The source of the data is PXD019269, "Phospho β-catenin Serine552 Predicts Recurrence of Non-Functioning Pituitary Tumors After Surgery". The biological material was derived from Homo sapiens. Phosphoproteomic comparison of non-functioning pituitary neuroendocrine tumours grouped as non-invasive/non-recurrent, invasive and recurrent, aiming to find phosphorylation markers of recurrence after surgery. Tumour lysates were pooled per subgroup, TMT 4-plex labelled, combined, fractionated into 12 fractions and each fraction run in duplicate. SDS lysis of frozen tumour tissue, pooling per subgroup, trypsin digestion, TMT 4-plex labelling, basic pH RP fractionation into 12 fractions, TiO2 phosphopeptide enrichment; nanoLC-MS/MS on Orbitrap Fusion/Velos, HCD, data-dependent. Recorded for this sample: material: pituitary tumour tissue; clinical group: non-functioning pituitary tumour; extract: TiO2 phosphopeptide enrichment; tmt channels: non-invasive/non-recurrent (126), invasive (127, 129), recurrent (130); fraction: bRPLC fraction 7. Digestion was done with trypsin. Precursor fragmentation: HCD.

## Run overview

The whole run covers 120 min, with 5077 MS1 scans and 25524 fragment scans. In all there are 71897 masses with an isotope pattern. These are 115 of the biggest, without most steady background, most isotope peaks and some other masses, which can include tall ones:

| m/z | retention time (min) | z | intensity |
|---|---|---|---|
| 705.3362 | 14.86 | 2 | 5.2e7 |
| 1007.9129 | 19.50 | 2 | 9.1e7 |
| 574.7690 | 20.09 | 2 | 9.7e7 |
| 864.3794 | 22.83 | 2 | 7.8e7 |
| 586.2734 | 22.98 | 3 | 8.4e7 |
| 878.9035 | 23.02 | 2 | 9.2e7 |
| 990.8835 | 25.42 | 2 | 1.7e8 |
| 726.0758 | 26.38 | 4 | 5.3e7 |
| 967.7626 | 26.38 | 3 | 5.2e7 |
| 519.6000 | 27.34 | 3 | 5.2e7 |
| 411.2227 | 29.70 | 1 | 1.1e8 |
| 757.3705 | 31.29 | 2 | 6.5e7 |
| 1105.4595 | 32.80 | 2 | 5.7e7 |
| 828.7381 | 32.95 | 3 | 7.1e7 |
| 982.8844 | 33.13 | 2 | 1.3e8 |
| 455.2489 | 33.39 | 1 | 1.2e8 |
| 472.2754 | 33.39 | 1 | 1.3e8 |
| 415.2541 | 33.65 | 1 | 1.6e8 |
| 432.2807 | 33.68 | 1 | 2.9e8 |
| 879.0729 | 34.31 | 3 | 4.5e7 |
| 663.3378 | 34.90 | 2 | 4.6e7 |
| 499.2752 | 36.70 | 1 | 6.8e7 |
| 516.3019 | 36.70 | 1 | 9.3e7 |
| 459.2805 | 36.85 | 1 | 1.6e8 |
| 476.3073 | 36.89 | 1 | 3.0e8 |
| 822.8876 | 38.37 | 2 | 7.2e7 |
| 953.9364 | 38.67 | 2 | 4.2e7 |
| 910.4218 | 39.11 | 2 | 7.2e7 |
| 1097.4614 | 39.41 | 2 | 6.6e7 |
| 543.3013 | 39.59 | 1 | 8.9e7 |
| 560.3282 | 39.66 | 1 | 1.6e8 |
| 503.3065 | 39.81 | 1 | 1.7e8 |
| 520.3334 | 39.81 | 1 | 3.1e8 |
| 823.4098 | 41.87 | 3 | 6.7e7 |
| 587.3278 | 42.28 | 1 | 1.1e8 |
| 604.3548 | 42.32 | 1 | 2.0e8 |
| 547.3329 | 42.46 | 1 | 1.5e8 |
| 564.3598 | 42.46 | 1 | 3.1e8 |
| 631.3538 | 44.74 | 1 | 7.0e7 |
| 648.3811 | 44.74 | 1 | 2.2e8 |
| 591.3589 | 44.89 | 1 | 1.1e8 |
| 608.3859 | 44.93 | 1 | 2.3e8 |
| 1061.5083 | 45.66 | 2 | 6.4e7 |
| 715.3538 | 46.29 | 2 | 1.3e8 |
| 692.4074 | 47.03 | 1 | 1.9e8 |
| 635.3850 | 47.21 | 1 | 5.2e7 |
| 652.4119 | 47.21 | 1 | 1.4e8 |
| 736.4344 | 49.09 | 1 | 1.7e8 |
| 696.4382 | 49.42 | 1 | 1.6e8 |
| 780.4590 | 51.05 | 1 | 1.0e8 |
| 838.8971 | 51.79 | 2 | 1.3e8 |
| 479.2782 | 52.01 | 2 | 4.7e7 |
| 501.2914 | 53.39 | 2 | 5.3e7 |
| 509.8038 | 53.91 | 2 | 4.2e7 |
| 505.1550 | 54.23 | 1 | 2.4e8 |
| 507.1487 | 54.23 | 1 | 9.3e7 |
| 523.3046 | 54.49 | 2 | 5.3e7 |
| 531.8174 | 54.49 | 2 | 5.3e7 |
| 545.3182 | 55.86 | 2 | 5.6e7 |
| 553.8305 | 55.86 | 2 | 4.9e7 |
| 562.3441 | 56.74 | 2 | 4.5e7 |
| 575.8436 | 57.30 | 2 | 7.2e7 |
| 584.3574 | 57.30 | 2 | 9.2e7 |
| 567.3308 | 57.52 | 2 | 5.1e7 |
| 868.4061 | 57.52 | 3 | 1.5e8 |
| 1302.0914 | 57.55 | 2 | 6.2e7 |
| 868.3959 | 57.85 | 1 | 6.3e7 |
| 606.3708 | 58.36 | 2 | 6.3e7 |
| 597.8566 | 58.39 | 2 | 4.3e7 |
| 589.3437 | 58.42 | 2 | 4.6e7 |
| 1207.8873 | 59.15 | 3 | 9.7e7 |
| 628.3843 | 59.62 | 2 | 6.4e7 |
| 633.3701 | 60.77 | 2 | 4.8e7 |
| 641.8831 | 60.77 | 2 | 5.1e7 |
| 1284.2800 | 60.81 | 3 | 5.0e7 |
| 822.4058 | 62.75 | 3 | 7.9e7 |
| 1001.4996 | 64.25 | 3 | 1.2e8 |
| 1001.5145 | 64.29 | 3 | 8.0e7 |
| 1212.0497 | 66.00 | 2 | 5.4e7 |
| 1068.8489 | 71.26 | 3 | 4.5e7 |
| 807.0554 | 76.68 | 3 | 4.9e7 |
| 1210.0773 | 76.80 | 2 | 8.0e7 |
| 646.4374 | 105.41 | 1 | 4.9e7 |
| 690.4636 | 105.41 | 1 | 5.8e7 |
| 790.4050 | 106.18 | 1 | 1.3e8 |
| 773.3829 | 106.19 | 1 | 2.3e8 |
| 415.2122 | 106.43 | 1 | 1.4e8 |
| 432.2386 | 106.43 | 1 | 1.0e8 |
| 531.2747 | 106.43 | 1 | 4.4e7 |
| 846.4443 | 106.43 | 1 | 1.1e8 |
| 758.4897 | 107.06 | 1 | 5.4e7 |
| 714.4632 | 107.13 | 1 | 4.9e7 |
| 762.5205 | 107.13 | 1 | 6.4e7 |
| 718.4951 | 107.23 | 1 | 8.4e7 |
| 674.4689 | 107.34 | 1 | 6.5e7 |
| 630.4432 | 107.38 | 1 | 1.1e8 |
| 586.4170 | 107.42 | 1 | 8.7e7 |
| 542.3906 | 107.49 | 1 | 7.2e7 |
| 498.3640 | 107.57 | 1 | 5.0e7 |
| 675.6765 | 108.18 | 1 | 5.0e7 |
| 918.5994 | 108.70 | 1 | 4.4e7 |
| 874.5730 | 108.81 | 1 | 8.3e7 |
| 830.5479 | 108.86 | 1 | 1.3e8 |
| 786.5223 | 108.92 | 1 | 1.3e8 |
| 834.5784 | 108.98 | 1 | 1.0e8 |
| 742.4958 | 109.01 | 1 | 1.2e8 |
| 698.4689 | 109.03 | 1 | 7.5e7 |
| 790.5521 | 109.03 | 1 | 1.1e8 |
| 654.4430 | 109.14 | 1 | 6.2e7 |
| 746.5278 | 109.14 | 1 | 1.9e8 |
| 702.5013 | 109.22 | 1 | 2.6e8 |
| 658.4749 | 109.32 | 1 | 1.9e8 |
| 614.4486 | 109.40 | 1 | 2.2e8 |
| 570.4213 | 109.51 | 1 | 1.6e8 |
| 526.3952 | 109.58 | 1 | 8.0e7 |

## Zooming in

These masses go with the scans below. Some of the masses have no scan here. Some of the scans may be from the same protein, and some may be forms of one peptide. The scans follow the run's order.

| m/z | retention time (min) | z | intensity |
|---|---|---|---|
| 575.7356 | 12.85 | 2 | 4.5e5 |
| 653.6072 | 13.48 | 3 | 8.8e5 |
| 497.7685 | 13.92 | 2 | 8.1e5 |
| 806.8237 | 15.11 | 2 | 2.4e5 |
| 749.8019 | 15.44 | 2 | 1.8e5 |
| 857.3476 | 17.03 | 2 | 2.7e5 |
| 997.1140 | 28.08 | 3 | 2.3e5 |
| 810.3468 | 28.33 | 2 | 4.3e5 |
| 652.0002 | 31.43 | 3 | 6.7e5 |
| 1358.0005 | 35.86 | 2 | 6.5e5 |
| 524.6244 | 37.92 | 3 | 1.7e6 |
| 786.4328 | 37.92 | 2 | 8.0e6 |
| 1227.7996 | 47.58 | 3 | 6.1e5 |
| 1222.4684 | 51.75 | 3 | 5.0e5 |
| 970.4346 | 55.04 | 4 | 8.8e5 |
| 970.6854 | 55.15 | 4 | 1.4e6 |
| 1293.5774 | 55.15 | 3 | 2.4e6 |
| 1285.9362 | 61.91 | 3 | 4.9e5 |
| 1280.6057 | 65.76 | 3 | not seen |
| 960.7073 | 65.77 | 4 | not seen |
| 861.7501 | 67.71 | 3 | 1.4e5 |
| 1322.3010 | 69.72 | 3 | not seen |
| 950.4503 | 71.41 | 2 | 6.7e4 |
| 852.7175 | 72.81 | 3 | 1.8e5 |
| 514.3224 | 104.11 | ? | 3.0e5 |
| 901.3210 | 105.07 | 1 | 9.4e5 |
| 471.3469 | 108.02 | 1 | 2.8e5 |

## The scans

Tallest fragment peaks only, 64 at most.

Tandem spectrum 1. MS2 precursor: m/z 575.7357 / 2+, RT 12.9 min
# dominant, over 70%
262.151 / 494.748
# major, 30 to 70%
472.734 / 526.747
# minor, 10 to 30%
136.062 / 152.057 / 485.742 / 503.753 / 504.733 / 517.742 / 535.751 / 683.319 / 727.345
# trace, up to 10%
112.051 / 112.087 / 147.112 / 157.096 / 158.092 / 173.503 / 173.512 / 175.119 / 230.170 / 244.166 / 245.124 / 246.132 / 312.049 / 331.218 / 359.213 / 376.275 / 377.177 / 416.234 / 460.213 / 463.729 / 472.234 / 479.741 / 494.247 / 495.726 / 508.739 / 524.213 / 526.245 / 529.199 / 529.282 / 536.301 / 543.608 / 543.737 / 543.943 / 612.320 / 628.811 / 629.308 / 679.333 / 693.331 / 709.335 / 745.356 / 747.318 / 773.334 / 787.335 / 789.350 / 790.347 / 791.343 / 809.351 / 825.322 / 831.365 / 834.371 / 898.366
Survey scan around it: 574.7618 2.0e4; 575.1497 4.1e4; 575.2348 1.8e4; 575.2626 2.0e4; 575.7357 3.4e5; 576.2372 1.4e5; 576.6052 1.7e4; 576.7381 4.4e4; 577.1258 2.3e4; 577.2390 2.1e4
Peaks accounted for: 262.151 -> y2, 526.747 -> precursor-98^2+, 543.737 -> precursor-64^2+, 175.119 -> y1, 359.213 -> b1, 791.343 -> b5-98, 529.282 -> b3-98, 230.170 -> tag ion, 245.124 -> y2-17, 825.322 -> b5-64, 331.218 -> a1, 158.092 -> y1-17, 460.213 -> y4-64, 524.213 -> y4, 377.177 -> y3, 112.087 -> imm(R-17)
Rank 1: (+229.16)-ETS(+79.97)M(+15.99)DSR (more likely than not, 65%) or (+229.16)-ET(+79.97)SM(+15.99)DSR (less likely, 30%)
Same sequence; the site is what is uncertain.

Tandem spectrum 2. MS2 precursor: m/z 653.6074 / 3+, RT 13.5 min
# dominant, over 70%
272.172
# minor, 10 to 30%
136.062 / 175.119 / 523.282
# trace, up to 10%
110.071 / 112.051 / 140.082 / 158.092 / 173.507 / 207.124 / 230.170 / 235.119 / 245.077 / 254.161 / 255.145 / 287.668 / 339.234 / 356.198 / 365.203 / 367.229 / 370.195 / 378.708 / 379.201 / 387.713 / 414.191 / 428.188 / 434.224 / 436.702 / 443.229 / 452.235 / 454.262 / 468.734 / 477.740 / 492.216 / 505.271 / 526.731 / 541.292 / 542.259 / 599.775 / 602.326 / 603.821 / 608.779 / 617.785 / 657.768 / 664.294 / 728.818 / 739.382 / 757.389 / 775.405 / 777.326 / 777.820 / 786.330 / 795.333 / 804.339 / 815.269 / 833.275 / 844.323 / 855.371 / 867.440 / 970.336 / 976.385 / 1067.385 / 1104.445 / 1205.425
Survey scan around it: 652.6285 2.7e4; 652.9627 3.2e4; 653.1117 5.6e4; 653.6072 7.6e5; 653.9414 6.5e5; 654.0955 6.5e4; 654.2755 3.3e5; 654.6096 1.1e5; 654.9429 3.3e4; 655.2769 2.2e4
Peaks accounted for: 272.172 -> y2, 523.282 -> b3-98, 175.119 -> y1, 367.229 -> b1, 255.145 -> y2-17, 235.119 -> int PH, 230.170 -> tag ion, 795.333 -> b12-98^2+, 976.385 -> y8, 254.161 -> y2-18, 428.188 -> b5^2+, 110.071 -> imm(H), 339.234 -> a1, 844.323 -> b12^2+, 443.229 -> b6-98^2+, 855.371 -> b5, 454.262 -> b2, 657.768 -> b9^2+, 1104.445 -> y9, 757.389 -> b5-98, 379.201 -> b5-98^2+, 492.216 -> b6^2+, 608.779 -> b9-98^2+, 245.077 -> int ED, 526.731 -> b7-18^2+, 207.124 -> int PH-28, 158.092 -> y1-17
Rank 1: (+229.16)-HSS(+79.97)PHQSEDEEDPR (almost certain, 98%)

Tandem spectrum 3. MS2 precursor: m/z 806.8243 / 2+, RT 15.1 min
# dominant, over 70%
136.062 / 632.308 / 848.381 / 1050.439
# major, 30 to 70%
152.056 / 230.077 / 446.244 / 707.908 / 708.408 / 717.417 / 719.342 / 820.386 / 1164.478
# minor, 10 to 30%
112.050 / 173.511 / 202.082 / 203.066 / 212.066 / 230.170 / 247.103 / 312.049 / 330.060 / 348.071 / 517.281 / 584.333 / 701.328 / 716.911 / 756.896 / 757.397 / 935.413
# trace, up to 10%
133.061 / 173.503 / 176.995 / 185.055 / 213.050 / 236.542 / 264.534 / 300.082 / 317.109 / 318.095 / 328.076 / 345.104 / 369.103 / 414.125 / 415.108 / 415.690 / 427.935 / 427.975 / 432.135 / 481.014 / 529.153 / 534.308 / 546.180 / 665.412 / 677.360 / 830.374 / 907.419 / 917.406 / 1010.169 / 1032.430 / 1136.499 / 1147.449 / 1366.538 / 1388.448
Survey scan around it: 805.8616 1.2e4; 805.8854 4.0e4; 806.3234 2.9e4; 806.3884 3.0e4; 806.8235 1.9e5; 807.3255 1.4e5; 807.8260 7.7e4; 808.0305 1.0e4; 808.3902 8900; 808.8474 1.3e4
Peaks accounted for: 848.381 -> b6, 632.308 -> b4, 1050.439 -> b8, 719.342 -> b5, 820.386 -> a6, 230.077 -> y2-17, 446.244 -> b2, 1164.478 -> b9, 935.413 -> b7, 247.103 -> y2, 202.082 -> int NS, 701.328 -> b5-18, 203.066 -> int DS, 230.170 -> tag ion, 517.281 -> b3, 185.055 -> int DS-18, 830.374 -> b6-18, 917.406 -> b7-18, 133.061 -> y1, 1147.449 -> b9-17, 1032.430 -> b8-18, 432.135 -> y4-17, 907.419 -> a7, 1366.538 -> b11, 317.109 -> int SDN, 546.180 -> y5-17, 345.104 -> y3-17
Rank 1: (+229.16)-TDADSESDNSDNN (almost certain, 99%)

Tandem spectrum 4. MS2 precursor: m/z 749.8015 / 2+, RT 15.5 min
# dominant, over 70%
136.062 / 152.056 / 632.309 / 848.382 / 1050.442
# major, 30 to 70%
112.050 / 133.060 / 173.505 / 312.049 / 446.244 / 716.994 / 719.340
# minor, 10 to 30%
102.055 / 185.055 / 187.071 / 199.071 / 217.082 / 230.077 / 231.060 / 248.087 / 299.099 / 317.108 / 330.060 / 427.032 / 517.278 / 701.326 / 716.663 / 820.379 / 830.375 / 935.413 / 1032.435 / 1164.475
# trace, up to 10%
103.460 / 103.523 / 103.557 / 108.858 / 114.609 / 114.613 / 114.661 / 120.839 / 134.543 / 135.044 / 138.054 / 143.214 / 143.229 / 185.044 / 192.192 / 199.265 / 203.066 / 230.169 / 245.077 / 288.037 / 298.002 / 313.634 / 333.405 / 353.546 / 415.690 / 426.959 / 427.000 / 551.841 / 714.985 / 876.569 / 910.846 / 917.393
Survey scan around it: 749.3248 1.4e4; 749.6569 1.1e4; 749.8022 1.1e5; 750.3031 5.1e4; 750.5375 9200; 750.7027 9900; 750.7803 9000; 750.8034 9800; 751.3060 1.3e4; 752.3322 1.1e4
Compared with scan 3, this peptide measures about 114.05 Da lighter. Shared peaks include that scan's b3, b4, b5, b6, b7, b8, b9 and y1.
Peaks accounted for: 632.309 -> b4, 848.382 -> b6, 1050.442 -> b8, 133.060 -> y1, 719.340 -> b5, 446.244 -> b2, 701.326 -> b5-18, 935.413 -> b7, 1164.475 -> b9, 317.108 -> y3-18, 230.077 -> y2-18, 217.082 -> int SE, 248.087 -> y2, 830.375 -> b6-18, 517.278 -> b3, 185.055 -> int DS-18, 102.055 -> imm(E), 199.071 -> int SE-18, 1032.435 -> b8-18, 187.071 -> int DA, 231.060 -> y2-17, 917.393 -> b7-18, 230.169 -> tag ion, 203.066 -> int DS
Rank 1: (+229.16)-TDADSESDNSDN (almost certain, 99%)

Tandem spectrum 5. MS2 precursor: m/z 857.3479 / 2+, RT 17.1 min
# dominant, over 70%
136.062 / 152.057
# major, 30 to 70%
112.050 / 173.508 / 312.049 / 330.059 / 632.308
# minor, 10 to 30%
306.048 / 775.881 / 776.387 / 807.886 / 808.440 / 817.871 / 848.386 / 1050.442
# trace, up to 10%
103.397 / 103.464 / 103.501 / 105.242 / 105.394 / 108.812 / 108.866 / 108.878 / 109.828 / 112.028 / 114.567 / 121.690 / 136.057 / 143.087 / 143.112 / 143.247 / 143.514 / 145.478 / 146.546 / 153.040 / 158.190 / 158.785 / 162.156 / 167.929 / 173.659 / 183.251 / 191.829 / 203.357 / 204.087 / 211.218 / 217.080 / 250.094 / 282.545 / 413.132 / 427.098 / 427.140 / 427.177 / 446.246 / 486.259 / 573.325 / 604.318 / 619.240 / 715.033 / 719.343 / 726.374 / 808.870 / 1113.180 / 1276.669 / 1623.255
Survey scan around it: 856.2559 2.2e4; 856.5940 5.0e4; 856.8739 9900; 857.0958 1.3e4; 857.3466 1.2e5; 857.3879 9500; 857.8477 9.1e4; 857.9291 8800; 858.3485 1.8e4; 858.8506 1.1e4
Compared with scan 3, the neutral mass is about 101.05 Da heavier. Shared peaks include scan 3's b2, b4, b5, b6 and b8.
Peaks accounted for: 632.308 -> b4, 848.386 -> b6, 1050.442 -> b8, 719.343 -> b5, 217.080 -> y2-17, 604.318 -> a4, 446.246 -> b2
Rank 1: (+229.16)-TDADSESDNSDNNT (more likely than not, 65%)

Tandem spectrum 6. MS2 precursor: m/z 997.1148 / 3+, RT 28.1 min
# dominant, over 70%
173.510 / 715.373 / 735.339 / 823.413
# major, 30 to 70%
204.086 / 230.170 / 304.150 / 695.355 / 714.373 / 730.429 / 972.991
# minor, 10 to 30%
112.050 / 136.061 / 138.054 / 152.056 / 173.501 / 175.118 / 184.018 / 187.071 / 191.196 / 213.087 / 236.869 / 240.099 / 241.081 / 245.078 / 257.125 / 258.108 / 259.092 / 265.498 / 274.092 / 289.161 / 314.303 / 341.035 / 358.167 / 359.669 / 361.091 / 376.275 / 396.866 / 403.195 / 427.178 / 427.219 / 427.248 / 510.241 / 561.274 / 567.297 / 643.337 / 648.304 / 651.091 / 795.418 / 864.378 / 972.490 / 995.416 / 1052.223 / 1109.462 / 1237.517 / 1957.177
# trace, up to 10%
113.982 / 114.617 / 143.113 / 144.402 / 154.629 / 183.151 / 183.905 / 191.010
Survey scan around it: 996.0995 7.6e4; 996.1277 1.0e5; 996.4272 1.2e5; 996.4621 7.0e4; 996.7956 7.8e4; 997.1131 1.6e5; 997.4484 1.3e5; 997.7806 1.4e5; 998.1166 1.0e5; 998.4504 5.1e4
Peaks accounted for: 823.413 -> b5, 735.339 -> y8, 695.355 -> b4, 230.170 -> tag ion, 995.416 -> y10, 1109.462 -> y11, 795.418 -> a5, 648.304 -> y7, 567.297 -> b3, 864.378 -> y9, 1237.517 -> y12, 561.274 -> y6, 289.161 -> y3, 175.118 -> y1
Rank 1: (+229.16)-SYSQQPYNNQGQQQNMESSGSQGGR (almost certain, 99%)

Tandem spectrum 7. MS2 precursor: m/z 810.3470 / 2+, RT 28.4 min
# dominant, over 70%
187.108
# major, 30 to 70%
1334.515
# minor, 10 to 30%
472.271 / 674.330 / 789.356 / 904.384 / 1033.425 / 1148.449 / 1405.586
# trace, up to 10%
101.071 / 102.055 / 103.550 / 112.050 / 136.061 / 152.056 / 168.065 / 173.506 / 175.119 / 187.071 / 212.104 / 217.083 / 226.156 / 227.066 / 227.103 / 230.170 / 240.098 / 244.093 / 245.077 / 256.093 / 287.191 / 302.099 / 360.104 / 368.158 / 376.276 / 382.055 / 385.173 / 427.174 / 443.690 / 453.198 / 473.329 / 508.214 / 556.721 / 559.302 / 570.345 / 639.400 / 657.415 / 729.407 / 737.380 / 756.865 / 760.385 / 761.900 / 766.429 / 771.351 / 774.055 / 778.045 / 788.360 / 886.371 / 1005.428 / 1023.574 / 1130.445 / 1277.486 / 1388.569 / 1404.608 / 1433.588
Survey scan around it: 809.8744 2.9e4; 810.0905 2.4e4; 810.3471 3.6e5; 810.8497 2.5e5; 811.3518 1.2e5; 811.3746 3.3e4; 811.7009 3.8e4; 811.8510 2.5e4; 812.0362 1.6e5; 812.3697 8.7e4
Peaks accounted for: 187.108 -> y2, 1334.515 -> b11, 904.384 -> b7, 1148.449 -> b9, 789.356 -> b6, 674.330 -> b5, 472.271 -> b3, 1033.425 -> b8, 1405.586 -> a12, 559.302 -> b4, 1277.486 -> b10, 230.170 -> tag ion, 1433.588 -> b12, 245.077 -> int DE, 302.099 -> int DEG, 102.055 -> imm(E), 227.066 -> int DE-18, 187.071 -> int EG, 287.191 -> b1, 360.104 -> int DDE, 1005.428 -> a8, 1130.445 -> b9-18, 886.371 -> b7-18, 771.351 -> b6-18, 101.071 -> imm(Q), 217.083 -> int DE-28
Rank 1: (+229.16)-GGQSDDDEDEGVPA (almost certain, 99%)

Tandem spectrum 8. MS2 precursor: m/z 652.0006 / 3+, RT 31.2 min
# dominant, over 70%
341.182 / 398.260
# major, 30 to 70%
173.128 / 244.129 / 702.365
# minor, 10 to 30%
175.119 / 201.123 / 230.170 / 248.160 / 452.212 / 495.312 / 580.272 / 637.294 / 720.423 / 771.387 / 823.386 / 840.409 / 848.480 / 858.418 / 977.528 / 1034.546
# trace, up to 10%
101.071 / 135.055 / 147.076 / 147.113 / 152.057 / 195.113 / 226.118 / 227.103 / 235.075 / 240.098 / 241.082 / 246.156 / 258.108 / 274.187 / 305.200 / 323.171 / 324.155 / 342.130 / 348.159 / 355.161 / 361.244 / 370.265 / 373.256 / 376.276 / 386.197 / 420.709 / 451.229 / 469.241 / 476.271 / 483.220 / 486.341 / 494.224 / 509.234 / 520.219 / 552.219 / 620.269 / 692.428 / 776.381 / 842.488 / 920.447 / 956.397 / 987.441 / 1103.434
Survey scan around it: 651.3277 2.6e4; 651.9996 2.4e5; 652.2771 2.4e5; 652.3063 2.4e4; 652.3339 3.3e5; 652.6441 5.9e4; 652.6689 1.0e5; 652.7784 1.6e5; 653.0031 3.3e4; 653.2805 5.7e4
Peaks accounted for: 175.119 -> y1, 230.170 -> tag ion, 274.187 -> y2, 373.256 -> y3, 101.071 -> imm(Q), 486.341 -> y4, 842.488 -> y7
Rank 1: (+229.16)-SLDM(+15.99)TDNSNNQLVVR selected as M+3 (about even, 45%)

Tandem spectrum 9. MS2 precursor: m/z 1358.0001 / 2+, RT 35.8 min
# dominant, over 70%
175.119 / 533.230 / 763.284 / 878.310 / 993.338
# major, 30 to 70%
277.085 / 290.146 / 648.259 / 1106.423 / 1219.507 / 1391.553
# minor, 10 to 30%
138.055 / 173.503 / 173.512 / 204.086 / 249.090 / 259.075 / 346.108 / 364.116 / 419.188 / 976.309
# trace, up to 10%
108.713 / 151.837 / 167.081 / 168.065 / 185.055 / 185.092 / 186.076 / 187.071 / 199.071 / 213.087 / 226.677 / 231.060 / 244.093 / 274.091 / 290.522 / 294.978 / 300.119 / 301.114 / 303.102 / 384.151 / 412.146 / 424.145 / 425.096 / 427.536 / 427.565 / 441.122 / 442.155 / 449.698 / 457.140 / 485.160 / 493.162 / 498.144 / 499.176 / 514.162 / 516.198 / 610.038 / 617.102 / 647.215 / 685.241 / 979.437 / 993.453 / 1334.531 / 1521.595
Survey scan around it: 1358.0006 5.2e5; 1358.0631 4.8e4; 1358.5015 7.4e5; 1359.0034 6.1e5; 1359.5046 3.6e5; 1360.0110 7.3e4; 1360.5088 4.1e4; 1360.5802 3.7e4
Peaks accounted for: 533.230 -> y4, 993.338 -> y8, 878.310 -> y7, 175.119 -> y1, 763.284 -> y6, 648.259 -> y5, 1219.507 -> y10, 277.085 -> b2, 1106.423 -> y9, 1391.553 -> y12, 290.146 -> y2, 249.090 -> a2, 259.075 -> b2-18, 419.188 -> y3, 364.116 -> b3, 346.108 -> b3-18, 976.309 -> y8-17, 493.162 -> b4, 300.119 -> b3-64, 1334.531 -> y11, 213.087 -> b2-64, 244.093 -> int NE, 301.114 -> int GGAD, 187.071 -> int EG, 231.060 -> int DD
Rank 1: M(+15.99)ESEGGADDSAEEGDLLDDDDNEDR (almost certain, 99%)

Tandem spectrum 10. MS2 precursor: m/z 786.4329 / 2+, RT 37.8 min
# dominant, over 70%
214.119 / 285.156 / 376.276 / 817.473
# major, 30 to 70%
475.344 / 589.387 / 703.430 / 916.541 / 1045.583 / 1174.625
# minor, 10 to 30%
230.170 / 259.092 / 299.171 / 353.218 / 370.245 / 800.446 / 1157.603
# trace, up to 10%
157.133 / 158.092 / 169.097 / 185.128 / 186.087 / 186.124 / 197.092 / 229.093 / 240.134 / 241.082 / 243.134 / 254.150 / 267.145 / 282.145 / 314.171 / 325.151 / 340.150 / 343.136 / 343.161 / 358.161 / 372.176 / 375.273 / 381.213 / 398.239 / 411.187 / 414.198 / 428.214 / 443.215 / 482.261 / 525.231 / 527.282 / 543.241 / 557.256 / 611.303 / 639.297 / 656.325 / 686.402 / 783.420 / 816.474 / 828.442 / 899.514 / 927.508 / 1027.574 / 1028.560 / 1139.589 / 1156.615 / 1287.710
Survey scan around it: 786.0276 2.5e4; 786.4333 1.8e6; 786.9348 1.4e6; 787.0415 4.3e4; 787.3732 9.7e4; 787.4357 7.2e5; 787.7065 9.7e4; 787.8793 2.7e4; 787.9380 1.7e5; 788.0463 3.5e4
Peaks accounted for: 285.156 -> b3, 817.473 -> y5, 214.119 -> b2, 376.276 -> y1, 1174.625 -> y8, 916.541 -> y6, 703.430 -> y4, 475.344 -> y2, 589.387 -> y3, 1045.583 -> y7, 800.446 -> y5-17, 230.170 -> tag ion, 1157.603 -> y8-17, 299.171 -> int NAI, 370.245 -> a4, 259.092 -> int EE, 1028.560 -> y7-17, 899.514 -> y6-17, 186.087 -> int NA, 157.133 -> int AI-28, 197.092 -> b2-17, 243.134 -> int IE, 1287.710 -> y9, 656.325 -> b6, 372.176 -> int IEE, 1156.615 -> y8-18, 428.214 -> int NAIE, 398.239 -> b4, 185.128 -> int AI, 686.402 -> y4-17, 358.161 -> int EEV, 1027.574 -> y7-18, 527.282 -> b5, 443.215 -> int AIEE, 314.171 -> int AIE, 158.092 -> int NA-28, 325.151 -> int EVN-18, 267.145 -> b3-18, 229.093 -> int NN, 340.150 -> int EEV-18, 381.213 -> b4-17, 186.124 -> a2, 241.082 -> int EE-18, 639.297 -> b6-17, 343.136 -> int NNN, 343.161 -> int EVN
Rank 1: VNAIEEVNNNVK(+229.16) (almost certain, 99%)

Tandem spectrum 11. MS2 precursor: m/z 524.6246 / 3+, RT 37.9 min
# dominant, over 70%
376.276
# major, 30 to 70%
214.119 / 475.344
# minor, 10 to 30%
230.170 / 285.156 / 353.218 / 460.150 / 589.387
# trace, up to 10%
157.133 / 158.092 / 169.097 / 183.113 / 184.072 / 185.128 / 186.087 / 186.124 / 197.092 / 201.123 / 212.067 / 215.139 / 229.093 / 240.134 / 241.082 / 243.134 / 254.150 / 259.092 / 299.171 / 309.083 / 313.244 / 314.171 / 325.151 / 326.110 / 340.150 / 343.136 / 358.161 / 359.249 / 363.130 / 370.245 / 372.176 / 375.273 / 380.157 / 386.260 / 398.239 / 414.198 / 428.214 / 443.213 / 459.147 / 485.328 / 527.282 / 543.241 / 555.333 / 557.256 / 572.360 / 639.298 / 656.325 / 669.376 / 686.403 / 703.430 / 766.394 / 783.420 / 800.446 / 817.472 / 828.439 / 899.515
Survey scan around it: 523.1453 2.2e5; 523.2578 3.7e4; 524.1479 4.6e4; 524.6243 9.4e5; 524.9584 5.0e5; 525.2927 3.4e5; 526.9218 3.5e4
The same neutral mass as scan 10, in a different charge state and at about the same time. Shared peaks include scan 10's b4, b5, b6, y1, y2, y3, y4 and y5.
Peaks accounted for: 376.276 -> y1, 475.344 -> y2, 214.119 -> b2, 285.156 -> b3, 589.387 -> y3, 230.170 -> tag ion, 800.446 -> y5-17, 197.092 -> b2-17, 259.092 -> int EE, 703.430 -> y4, 572.360 -> y3-17, 686.403 -> y4-17, 157.133 -> int AI-28, 229.093 -> int NN, 656.325 -> b6, 817.472 -> y5, 186.124 -> a2, 243.134 -> int IE, 186.087 -> int NA, 299.171 -> int NAI, 372.176 -> int IEE, 370.245 -> a4, 398.239 -> b4, 185.128 -> int AI, 443.213 -> int AIEE, 158.092 -> int NA-28, 428.214 -> int NAIE, 358.161 -> int EEV, 340.150 -> int EEV-18, 527.282 -> b5, 241.082 -> int EE-18, 314.171 -> int AIE, 899.515 -> y6-17, 215.139 -> int IE-28, 639.298 -> b6-17, 359.249 -> y1-17, 343.136 -> int NNN
Rank 1: VNAIEEVNNNVK(+229.16) (almost certain, 99%)

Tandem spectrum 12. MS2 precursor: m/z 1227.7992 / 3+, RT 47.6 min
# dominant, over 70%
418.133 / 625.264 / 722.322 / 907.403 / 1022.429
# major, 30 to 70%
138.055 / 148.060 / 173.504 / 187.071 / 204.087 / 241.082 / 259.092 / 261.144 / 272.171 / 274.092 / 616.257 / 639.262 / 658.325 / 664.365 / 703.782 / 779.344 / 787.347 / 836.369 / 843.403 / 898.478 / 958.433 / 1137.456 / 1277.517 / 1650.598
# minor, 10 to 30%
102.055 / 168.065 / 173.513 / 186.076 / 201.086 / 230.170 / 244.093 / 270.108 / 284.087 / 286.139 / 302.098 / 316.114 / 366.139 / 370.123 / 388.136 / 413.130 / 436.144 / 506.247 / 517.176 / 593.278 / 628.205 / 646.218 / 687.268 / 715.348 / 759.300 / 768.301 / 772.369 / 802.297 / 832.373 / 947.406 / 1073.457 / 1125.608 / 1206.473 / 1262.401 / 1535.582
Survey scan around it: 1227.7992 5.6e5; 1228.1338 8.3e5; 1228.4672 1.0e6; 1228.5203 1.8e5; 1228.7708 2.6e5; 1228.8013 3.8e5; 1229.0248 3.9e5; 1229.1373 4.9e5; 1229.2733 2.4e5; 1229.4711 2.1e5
Peaks accounted for: 722.322 -> b4, 1022.429 -> b8, 907.403 -> b7, 261.144 -> y2, 958.433 -> b8-64, 836.369 -> b6, 658.325 -> b4-64, 1277.517 -> b11-98, 779.344 -> b5, 843.403 -> b7-64, 148.060 -> y1, 1650.598 -> y14, 1137.456 -> b9, 230.170 -> tag ion, 832.373 -> y7, 1073.457 -> b9-64, 1206.473 -> b10-98, 244.093 -> int EGG, 947.406 -> y8, 1535.582 -> y13, 506.247 -> b2, 593.278 -> b3, 302.098 -> int ADD, 102.055 -> imm(E), 316.114 -> int EEG, 715.348 -> b5-64, 286.139 -> int GDL, 772.369 -> b6-64
Rank 1: (+229.16)-M(+15.99)ESEGGADDS(+79.97)AEEGDLLDDDDNEDRGDDQLE (almost certain, 99%)

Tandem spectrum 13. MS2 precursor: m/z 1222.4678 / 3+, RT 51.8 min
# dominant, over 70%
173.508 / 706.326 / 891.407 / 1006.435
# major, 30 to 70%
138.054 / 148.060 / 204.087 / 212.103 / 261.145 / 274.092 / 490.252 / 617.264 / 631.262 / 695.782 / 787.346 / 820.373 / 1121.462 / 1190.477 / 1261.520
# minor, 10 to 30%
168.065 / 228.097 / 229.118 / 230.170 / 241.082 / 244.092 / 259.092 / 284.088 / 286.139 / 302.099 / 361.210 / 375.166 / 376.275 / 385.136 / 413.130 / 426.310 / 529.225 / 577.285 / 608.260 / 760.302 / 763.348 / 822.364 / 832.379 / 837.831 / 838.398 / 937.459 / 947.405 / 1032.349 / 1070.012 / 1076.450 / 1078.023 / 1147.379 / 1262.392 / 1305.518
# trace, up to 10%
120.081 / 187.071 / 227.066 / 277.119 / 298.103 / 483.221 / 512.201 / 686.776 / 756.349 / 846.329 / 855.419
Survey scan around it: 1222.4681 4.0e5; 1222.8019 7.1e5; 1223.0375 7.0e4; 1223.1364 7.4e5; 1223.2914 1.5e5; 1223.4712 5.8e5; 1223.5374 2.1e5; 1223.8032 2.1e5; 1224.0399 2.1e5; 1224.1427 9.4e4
Compared with scan 12, the neutral mass is about 15.99 Da lighter. Shared peaks include that scan's y1, y2, y7 and y8. Shifted by that mass: that scan's b2 to 490.252, b3 to 577.285, b4 to 706.326, b5 to 763.348, b6 to 820.373.
Peaks accounted for: 1006.435 -> b8, 891.407 -> b7, 706.326 -> b4, 820.373 -> b6, 490.252 -> b2, 1261.520 -> b11-98, 1121.462 -> b9, 261.145 -> y2, 148.060 -> y1, 763.348 -> b5, 241.082 -> int EE-18, 832.379 -> y7, 230.170 -> tag ion, 244.092 -> int NE, 947.405 -> y8, 302.099 -> int ADD, 577.285 -> b3, 286.139 -> int GDL, 1305.518 -> y11, 259.092 -> int EE, 229.118 -> int DL, 361.210 -> b1, 1076.450 -> y9, 187.071 -> int EG
Rank 1: (+229.16)-MESEGGADDS(+79.97)AEEGDLLDDDDNEDRGDDQLE (almost certain, 99%)

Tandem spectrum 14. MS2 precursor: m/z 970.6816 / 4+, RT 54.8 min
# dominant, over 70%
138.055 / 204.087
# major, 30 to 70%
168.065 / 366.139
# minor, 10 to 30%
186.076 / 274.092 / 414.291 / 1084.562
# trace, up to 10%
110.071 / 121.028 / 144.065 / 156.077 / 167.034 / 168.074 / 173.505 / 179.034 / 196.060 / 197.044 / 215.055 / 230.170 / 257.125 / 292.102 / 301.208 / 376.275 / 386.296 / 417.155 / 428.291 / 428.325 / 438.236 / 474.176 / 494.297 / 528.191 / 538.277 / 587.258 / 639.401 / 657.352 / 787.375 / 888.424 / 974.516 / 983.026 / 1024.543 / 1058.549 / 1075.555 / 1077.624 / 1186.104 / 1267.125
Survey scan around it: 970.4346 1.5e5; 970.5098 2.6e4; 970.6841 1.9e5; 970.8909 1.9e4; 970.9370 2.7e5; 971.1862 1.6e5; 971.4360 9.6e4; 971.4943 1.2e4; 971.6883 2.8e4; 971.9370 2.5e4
Peaks accounted for: 138.055 -> HexNAc fragment, 204.087 -> HexNAc, 168.065 -> HexNAc-2H2O, 366.139 -> HexHexNAc, 274.092 -> NeuAc-H2O, 1084.562 -> Y1^2+, 186.076 -> HexNAc-H2O, 414.291 -> b2, 639.401 -> b4, 474.176 -> y4, 156.077 -> y1, 144.065 -> HexNAc fragment, 292.102 -> NeuAc, 983.026 -> Y0^2+, 301.208 -> b1, 1186.104 -> Y2^2+, 587.258 -> y5, 257.125 -> y2, 888.424 -> y8, 230.170 -> tag ion, 1267.125 -> Y3^2+, 787.375 -> y7, 417.155 -> y3, 528.191 -> Hex2HexNAc, 386.296 -> a2, 110.071 -> imm(H), 1077.624 -> b8
Rank 1: (+229.16)-ALPQPQN(+1913.68)VTSLLGC(+57.02)TH selected as M+1 (highly likely, 90%)

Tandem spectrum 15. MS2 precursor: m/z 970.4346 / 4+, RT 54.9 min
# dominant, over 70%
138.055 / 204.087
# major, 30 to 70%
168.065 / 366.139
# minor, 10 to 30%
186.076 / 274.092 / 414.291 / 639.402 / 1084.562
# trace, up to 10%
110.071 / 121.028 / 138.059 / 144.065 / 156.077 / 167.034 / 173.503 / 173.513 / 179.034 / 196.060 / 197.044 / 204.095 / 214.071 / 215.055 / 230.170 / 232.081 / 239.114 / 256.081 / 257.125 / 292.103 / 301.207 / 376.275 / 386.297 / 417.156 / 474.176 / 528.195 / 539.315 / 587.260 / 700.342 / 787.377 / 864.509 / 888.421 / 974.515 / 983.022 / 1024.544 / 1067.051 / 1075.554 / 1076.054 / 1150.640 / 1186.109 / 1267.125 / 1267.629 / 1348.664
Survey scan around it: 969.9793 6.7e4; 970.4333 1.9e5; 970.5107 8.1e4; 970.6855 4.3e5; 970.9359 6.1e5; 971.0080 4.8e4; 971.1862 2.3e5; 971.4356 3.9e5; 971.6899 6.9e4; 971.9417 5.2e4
Peaks accounted for: 138.055 -> HexNAc fragment, 204.087 -> HexNAc, 168.065 -> HexNAc-2H2O, 366.139 -> HexHexNAc, 1084.562 -> Y1^2+, 274.092 -> NeuAc-H2O, 186.076 -> HexNAc-H2O, 414.291 -> b2, 639.402 -> b4, 474.176 -> y4, 983.022 -> Y0^2+, 156.077 -> y1, 292.103 -> NeuAc, 144.065 -> HexNAc fragment, 1267.629 -> Y3^2+ iso1, 1186.109 -> Y2^2+, 587.260 -> y5, 301.207 -> b1, 257.125 -> y2, 787.377 -> y7, 888.421 -> y8, 1267.125 -> Y3^2+, 110.071 -> imm(H), 230.170 -> tag ion, 417.156 -> y3, 528.195 -> Hex2HexNAc, 386.297 -> a2, 864.509 -> b6, 700.342 -> y6, 239.114 -> y2-18
Rank 1: (+229.16)-ALPQPQN(+1913.68)VTSLLGC(+57.02)TH (highly likely, 90%)

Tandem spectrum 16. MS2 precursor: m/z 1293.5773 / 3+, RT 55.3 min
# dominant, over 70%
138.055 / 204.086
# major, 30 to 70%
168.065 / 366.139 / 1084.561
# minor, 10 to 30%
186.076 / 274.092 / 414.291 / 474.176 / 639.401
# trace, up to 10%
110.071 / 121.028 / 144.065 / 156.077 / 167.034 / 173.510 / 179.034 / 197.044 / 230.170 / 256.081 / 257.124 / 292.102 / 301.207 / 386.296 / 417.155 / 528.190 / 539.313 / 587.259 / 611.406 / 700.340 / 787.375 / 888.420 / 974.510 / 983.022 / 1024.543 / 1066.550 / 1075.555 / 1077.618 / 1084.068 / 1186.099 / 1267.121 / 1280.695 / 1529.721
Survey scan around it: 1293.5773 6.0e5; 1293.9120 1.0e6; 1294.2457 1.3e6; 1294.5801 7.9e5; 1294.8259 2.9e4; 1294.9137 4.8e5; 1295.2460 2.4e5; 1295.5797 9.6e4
Peaks accounted for: 138.055 -> HexNAc fragment, 204.086 -> HexNAc, 168.065 -> HexNAc-2H2O, 366.139 -> HexHexNAc, 1084.561 -> Y1^2+, 274.092 -> NeuAc-H2O, 186.076 -> HexNAc-H2O, 414.291 -> b2, 474.176 -> y4, 639.401 -> b4, 983.022 -> Y0^2+, 292.102 -> NeuAc, 156.077 -> y1, 301.207 -> b1, 587.259 -> y5, 1186.099 -> Y2^2+, 888.420 -> y8, 144.065 -> HexNAc fragment, 257.124 -> y2, 787.375 -> y7, 700.340 -> y6, 1267.121 -> Y3^2+, 110.071 -> imm(H), 386.296 -> a2, 1077.618 -> b8, 417.155 -> y3, 230.170 -> tag ion, 528.190 -> Hex2HexNAc, 611.406 -> a4
Rank 1: (+229.16)-ALPQPQN(+1913.68)VTSLLGC(+57.02)TH (highly likely, 90%)

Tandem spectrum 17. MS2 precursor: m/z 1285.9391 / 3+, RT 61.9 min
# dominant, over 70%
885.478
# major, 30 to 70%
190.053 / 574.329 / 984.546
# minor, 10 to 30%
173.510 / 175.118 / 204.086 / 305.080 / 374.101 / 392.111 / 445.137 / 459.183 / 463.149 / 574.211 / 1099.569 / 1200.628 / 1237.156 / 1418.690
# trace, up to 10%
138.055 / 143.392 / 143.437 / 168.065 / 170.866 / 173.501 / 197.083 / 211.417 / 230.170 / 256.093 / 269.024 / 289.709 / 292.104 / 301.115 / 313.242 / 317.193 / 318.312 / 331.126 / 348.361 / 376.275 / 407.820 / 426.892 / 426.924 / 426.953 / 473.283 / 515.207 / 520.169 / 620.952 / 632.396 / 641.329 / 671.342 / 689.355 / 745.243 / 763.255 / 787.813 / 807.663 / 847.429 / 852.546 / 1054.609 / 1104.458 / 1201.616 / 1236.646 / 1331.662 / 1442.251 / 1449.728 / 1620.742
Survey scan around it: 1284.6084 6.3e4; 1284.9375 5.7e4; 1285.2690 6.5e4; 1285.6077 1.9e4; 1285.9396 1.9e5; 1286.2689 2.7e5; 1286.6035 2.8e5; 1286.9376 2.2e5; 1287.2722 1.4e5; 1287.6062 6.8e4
Peaks accounted for: 885.478 -> y9, 574.329 -> y6, 984.546 -> y10, 190.053 -> b1, 445.137 -> b4-18, 374.101 -> b3-18, 463.149 -> b4, 305.080 -> b2, 1099.569 -> y11, 1418.690 -> y14, 392.111 -> b3, 175.118 -> y1, 1200.628 -> y12, 473.283 -> y5, 763.255 -> b7, 520.169 -> b5, 852.546 -> int PNK(+229.16)GLL, 230.170 -> tag ion, 1236.646 -> y22^2+, 745.243 -> b7-18, 689.355 -> y7, 301.115 -> int GQD, 317.193 -> y3, 1331.662 -> y13, 1620.742 -> y16, 671.342 -> y7-18, 331.126 -> int DSAG
Rank 1: (+42.01)-M(+15.99)DSAGQDINLNS(+79.97)PNK(+229.16)GLLSDSMTDVPVDTGVAAR (almost certain, 98%)

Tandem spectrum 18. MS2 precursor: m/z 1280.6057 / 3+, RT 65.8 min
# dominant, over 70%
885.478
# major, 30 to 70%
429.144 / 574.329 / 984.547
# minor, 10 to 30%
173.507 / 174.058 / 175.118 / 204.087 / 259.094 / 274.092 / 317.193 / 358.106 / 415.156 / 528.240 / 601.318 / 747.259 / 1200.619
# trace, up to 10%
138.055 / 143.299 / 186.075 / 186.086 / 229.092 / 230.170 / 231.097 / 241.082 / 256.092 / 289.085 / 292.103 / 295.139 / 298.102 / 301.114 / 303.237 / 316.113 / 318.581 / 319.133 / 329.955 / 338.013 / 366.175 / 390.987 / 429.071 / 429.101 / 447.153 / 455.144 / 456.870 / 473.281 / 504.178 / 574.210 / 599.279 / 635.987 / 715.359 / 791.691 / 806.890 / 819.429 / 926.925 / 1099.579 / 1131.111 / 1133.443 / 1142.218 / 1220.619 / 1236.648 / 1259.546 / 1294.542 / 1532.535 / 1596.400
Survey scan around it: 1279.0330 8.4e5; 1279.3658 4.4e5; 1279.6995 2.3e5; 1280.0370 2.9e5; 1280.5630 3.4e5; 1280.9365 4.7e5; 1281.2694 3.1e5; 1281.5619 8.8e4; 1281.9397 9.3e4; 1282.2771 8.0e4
Relative to scan 17, the neutral mass is about 16.00 Da lighter. Recurring here: that scan's y3, y5, y6, y9, y10, y11, y12 and y22^2+. Moved by the same mass: scan 17's b1 to 174.058, b2 to 289.085, b4 to 447.153, b5 to 504.178, b7 to 747.259.
Peaks accounted for: 885.478 -> y9, 574.329 -> y6, 429.144 -> b4-18, 984.547 -> y10, 358.106 -> b3-18, 175.118 -> y1, 1200.619 -> y12, 747.259 -> b7, 174.058 -> b1, 317.193 -> y3, 1236.648 -> y22^2+, 289.085 -> b2, 230.170 -> tag ion, 504.178 -> b5, 1099.579 -> y11, 447.153 -> b4, 473.281 -> y5, 1131.111 -> y20^2+, 301.114 -> int GQD, 186.086 -> int GQ
Rank 1: (+42.01)-MDSAGQDINLNS(+79.97)PNK(+229.16)GLLSDSMTDVPVDTGVAAR (highly likely, 90%)

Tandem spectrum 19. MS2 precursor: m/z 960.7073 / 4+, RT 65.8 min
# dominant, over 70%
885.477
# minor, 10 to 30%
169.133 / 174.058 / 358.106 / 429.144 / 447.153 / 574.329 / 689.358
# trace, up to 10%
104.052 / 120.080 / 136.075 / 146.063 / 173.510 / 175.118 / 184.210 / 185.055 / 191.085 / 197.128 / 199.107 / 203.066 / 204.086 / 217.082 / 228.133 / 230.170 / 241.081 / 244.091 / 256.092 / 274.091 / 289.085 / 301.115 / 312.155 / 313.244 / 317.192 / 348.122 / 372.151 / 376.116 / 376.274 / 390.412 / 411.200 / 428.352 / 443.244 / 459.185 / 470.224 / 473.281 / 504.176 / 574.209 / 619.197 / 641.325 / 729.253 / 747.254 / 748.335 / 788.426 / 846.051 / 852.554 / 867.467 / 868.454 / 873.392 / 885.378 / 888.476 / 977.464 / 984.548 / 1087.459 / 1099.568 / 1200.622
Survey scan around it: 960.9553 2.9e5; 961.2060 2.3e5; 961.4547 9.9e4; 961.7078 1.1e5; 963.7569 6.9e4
Same neutral mass as scan 18, at another charge and at about the same time. Recurring here: scan 18's y1, y3, y5, y6, y9, y10, y11 and y12.
Peaks accounted for: 885.477 -> y9, 574.329 -> y6, 689.358 -> y7, 429.144 -> b4-18, 358.106 -> b3-18, 169.133 -> int VP-28, 447.153 -> b4, 174.058 -> b1, 984.548 -> y10, 443.244 -> y9^2+, 788.426 -> y8, 289.085 -> b2, 1200.622 -> y12, 197.128 -> int VP, 175.118 -> y1, 1099.568 -> y11, 504.176 -> b5, 230.170 -> tag ion, 376.116 -> b3, 146.063 -> a1, 473.281 -> y5, 348.122 -> a3, 185.055 -> int DS-18, 104.052 -> imm(M), 312.155 -> int DVP, 852.554 -> int PNK(+229.16)GLL, 1087.459 -> b10, 301.115 -> int GQD, 867.467 -> y9-18, 868.454 -> y9-17, 203.066 -> int DS, 729.253 -> b7-18, 228.133 -> int IN, 217.082 -> int TD, 244.091 -> int QD, 372.151 -> int AGQD, 747.254 -> b7, 470.224 -> int PVDTG, 317.192 -> y3
Rank 1: (+42.01)-MDSAGQDINLNS(+79.97)PNK(+229.16)GLLSDSMTDVPVDTGVAAR (more likely than not, 70%) or (+42.01)-MDSAGQDINLNSPNK(+229.16)GLLS(+79.97)DSMTDVPVDTGVAAR (less likely, 15%) or (+42.01)-MDSAGQDINLNSPNK(+229.16)GLLSDS(+79.97)MTDVPVDTGVAAR (less likely, 15%)
Same sequence; the site is what is uncertain.

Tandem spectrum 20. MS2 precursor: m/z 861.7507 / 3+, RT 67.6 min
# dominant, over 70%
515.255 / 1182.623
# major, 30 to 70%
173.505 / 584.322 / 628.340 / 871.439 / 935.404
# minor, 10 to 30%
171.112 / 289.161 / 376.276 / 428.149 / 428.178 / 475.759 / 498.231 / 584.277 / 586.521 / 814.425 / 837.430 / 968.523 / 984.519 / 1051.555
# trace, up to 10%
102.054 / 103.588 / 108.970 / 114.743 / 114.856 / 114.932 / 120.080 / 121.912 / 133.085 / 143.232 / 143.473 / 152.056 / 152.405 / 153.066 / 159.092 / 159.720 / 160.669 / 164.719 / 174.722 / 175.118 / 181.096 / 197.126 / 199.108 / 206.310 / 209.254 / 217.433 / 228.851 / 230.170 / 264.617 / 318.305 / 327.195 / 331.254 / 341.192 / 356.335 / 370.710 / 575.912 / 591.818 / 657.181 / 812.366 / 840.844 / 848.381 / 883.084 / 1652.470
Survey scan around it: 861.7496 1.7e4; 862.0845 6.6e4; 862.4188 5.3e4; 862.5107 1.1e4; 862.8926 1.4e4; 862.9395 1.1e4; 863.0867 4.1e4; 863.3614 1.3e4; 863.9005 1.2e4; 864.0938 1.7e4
Peaks accounted for: 515.255 -> y4, 1182.623 -> y10, 871.439 -> y7, 584.322 -> b4-98, 628.340 -> y5, 935.404 -> b7-18, 289.161 -> y2, 814.425 -> y6, 171.112 -> int LG, 984.519 -> y8, 968.523 -> b8-98, 498.231 -> y4-17, 159.092 -> imm(W), 591.818 -> y10^2+, 181.096 -> int PT-18, 848.381 -> b6-18, 199.108 -> int PT, 175.118 -> y1, 230.170 -> tag ion, 102.054 -> imm(E)
Rank 1: (+229.16)-GDLS(+79.97)PSSLTSM(+15.99)PTLGWLPENR (almost certain, 99%)

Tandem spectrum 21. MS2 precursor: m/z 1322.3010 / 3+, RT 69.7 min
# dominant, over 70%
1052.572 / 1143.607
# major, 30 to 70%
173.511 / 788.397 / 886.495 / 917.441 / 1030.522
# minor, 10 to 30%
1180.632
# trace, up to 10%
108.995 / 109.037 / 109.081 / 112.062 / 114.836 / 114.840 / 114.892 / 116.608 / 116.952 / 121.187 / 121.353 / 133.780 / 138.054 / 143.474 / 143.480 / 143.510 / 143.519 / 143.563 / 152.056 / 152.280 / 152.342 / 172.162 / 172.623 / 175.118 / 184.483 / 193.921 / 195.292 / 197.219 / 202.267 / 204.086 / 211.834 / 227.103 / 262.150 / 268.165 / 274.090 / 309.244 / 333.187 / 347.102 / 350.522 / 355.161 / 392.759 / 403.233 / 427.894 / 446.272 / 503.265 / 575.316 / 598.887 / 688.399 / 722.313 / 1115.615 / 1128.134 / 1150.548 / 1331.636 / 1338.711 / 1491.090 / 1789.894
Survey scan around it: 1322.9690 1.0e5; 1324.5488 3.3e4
Peaks accounted for: 1052.572 -> y10-98, 1143.607 -> b9, 1030.522 -> b8, 917.441 -> b7, 886.495 -> y8, 788.397 -> b6, 1180.632 -> y12-98, 446.272 -> y4, 575.316 -> y5, 1150.548 -> y10, 355.161 -> int PEQ, 333.187 -> y3, 268.165 -> int PLG, 1115.615 -> a9, 1789.894 -> b15, 688.399 -> y6, 227.103 -> int EP, 503.265 -> b3, 1331.636 -> y13-18, 175.118 -> y1, 262.150 -> y2
Rank 1: (+229.16)-EGSLGDELLPLGYSEPEQQEGASAGAPS(+79.97)PTLELASR (highly likely, 90%)

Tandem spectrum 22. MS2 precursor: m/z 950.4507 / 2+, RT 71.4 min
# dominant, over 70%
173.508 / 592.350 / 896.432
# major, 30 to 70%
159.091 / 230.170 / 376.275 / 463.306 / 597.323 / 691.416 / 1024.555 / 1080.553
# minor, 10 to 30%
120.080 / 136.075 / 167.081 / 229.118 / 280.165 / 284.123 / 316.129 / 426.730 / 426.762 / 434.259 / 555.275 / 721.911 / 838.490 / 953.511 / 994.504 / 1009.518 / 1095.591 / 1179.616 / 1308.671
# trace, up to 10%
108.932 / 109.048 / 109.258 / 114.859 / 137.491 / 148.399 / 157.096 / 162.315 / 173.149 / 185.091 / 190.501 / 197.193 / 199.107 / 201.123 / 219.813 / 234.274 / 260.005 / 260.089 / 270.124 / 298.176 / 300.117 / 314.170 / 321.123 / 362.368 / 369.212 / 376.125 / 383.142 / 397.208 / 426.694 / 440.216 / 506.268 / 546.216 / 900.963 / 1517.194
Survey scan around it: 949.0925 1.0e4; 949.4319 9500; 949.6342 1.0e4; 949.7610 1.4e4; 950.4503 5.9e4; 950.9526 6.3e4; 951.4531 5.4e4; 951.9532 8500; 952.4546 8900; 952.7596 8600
Peaks accounted for: 896.432 -> b6, 1080.553 -> b8, 230.170 -> tag ion, 597.323 -> b3, 159.091 -> imm(W), 1308.671 -> b10, 120.080 -> imm(F), 1009.518 -> b7, 434.259 -> b2, 1179.616 -> b9, 136.075 -> imm(Y), 300.117 -> int PSD, 260.089 -> y3-17
Rank 1: (+229.16)-GFYPSDIAVEWESNG (almost certain, 99%)

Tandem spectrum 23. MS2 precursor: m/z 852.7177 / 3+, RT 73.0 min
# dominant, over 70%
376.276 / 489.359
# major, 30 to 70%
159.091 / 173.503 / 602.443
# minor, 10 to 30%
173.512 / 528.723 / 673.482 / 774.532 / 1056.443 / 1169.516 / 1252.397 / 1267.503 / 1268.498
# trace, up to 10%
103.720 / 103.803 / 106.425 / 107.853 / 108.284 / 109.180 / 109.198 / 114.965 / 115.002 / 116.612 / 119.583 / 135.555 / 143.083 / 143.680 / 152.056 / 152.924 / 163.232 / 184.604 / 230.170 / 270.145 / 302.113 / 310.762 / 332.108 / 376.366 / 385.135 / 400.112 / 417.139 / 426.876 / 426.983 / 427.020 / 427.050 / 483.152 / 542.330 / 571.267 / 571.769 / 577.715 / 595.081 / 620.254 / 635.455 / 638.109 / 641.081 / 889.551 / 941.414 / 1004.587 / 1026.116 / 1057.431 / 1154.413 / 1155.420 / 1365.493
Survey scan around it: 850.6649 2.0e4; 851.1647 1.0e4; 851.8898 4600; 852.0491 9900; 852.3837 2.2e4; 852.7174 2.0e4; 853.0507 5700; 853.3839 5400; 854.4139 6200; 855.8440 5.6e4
Peaks accounted for: 489.359 -> y2, 376.276 -> y1, 602.443 -> y3, 159.091 -> imm(W), 673.482 -> y4, 1268.498 -> b10-98 iso1, 1267.503 -> b10-98, 1252.397 -> b9, 774.532 -> y5, 1155.420 -> b9-98 iso1, 302.113 -> int WD, 230.170 -> tag ion, 1004.587 -> y7, 1365.493 -> b10, 1154.413 -> b9-98, 889.551 -> y6, 417.139 -> int WDD, 332.108 -> int DDT
Rank 1: (+229.16)-GTGQS(+79.97)DDS(+79.97)DIWDDTALIK(+229.16) selected as M+1 (more likely than not, 70%) or (+229.16)-GT(+79.97)GQS(+79.97)DDSDIWDDTALIK(+229.16) selected as M+1 (less likely, 15%) or (+229.16)-GT(+79.97)GQSDDS(+79.97)DIWDDTALIK(+229.16) selected as M+1 (less likely, 10%)
Same sequence; the site is what is uncertain.

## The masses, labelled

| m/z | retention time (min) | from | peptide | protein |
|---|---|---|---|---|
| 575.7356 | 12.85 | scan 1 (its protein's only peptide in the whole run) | (+229.16)-ETS(+79.97)M(+15.99)DSR (site uncertain) | PSIP1 (rests on one peptide) |
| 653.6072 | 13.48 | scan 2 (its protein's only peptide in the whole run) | (+229.16)-HSS(+79.97)PHQSEDEEDPR | GYS1 (rests on one peptide) |
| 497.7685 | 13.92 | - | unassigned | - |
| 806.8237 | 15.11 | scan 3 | (+229.16)-TDADSESDNSDNN | TAF15 |
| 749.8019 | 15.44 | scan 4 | (+229.16)-TDADSESDNSDN | TAF15 |
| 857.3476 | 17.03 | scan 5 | (+229.16)-TDADSESDNSDNNT (uncertain) | TAF15, if the peptide is right |
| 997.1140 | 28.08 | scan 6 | (+229.16)-SYSQQPYNNQGQQQNMESSGSQGGR | TAF15 |
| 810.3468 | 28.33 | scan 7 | (+229.16)-GGQSDDDEDEGVPA | GBF1 |
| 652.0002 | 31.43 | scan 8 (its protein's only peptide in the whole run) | (+229.16)-SLDM(+15.99)TDNSNNQLVVR selected as M+3 (only a guess) | ARHGEF7, if the peptide is right (rests on one peptide) |
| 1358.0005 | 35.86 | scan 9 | M(+15.99)ESEGGADDSAEEGDLLDDDDNEDR | HNRNPC |
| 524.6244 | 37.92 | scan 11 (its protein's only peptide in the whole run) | VNAIEEVNNNVK(+229.16) | GGA1 (rests on one peptide) |
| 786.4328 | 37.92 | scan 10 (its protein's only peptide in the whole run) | VNAIEEVNNNVK(+229.16) | GGA1 (rests on one peptide) |
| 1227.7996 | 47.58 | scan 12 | (+229.16)-M(+15.99)ESEGGADDS(+79.97)AEEGDLLDDDDNEDRGDDQLE | HNRNPC |
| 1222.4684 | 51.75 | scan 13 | (+229.16)-MESEGGADDS(+79.97)AEEGDLLDDDDNEDRGDDQLE | HNRNPC |
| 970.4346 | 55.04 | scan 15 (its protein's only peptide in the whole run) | (+229.16)-ALPQPQN(+1913.68)VTSLLGC(+57.02)TH | HPX (rests on one peptide) |
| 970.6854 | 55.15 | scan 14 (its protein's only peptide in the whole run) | (+229.16)-ALPQPQN(+1913.68)VTSLLGC(+57.02)TH selected as M+1 | HPX (rests on one peptide) |
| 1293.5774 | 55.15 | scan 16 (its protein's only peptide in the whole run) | (+229.16)-ALPQPQN(+1913.68)VTSLLGC(+57.02)TH | HPX (rests on one peptide) |
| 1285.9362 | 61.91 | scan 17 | (+42.01)-M(+15.99)DSAGQDINLNS(+79.97)PNK(+229.16)GLLSDSMTDVPVDTGVAAR | TPD52L2 |
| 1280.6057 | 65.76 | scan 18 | (+42.01)-MDSAGQDINLNS(+79.97)PNK(+229.16)GLLSDSMTDVPVDTGVAAR | TPD52L2 |
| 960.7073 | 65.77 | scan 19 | (+42.01)-MDSAGQDINLNS(+79.97)PNK(+229.16)GLLSDSMTDVPVDTGVAAR (site uncertain) | TPD52L2 |
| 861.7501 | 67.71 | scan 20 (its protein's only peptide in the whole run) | (+229.16)-GDLS(+79.97)PSSLTSM(+15.99)PTLGWLPENR | AKNA (rests on one peptide) |
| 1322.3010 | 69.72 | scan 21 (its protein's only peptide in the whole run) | (+229.16)-EGSLGDELLPLGYSEPEQQEGASAGAPS(+79.97)PTLELASR | KCTD12 (rests on one peptide) |
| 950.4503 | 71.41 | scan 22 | (+229.16)-GFYPSDIAVEWESNG | Immunoglobulin gamma-1 heavy chain (P0DOX5) (or a close relative) |
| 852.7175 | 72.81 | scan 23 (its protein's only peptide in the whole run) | (+229.16)-GTGQS(+79.97)DDS(+79.97)DIWDDTALIK(+229.16) selected as M+1 (site uncertain) | SMN1 (rests on one peptide) |
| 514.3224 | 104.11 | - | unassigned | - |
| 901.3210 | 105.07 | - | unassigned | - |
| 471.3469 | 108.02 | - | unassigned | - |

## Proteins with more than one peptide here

- Scans 3, 4 and 6: 3 peptides of TATA-binding protein-associated factor 2N (TAF15, Q92804). These scans cover residues 77-101 and 222-234 of its 592 residues. Scan 5 may belong here too.
- Scans 9, 12 and 13: 2 peptides of Heterogeneous nuclear ribonucleoproteins C1/C2 (HNRNPC, P07910). These scans cover residues 251-281 of its 306 residues.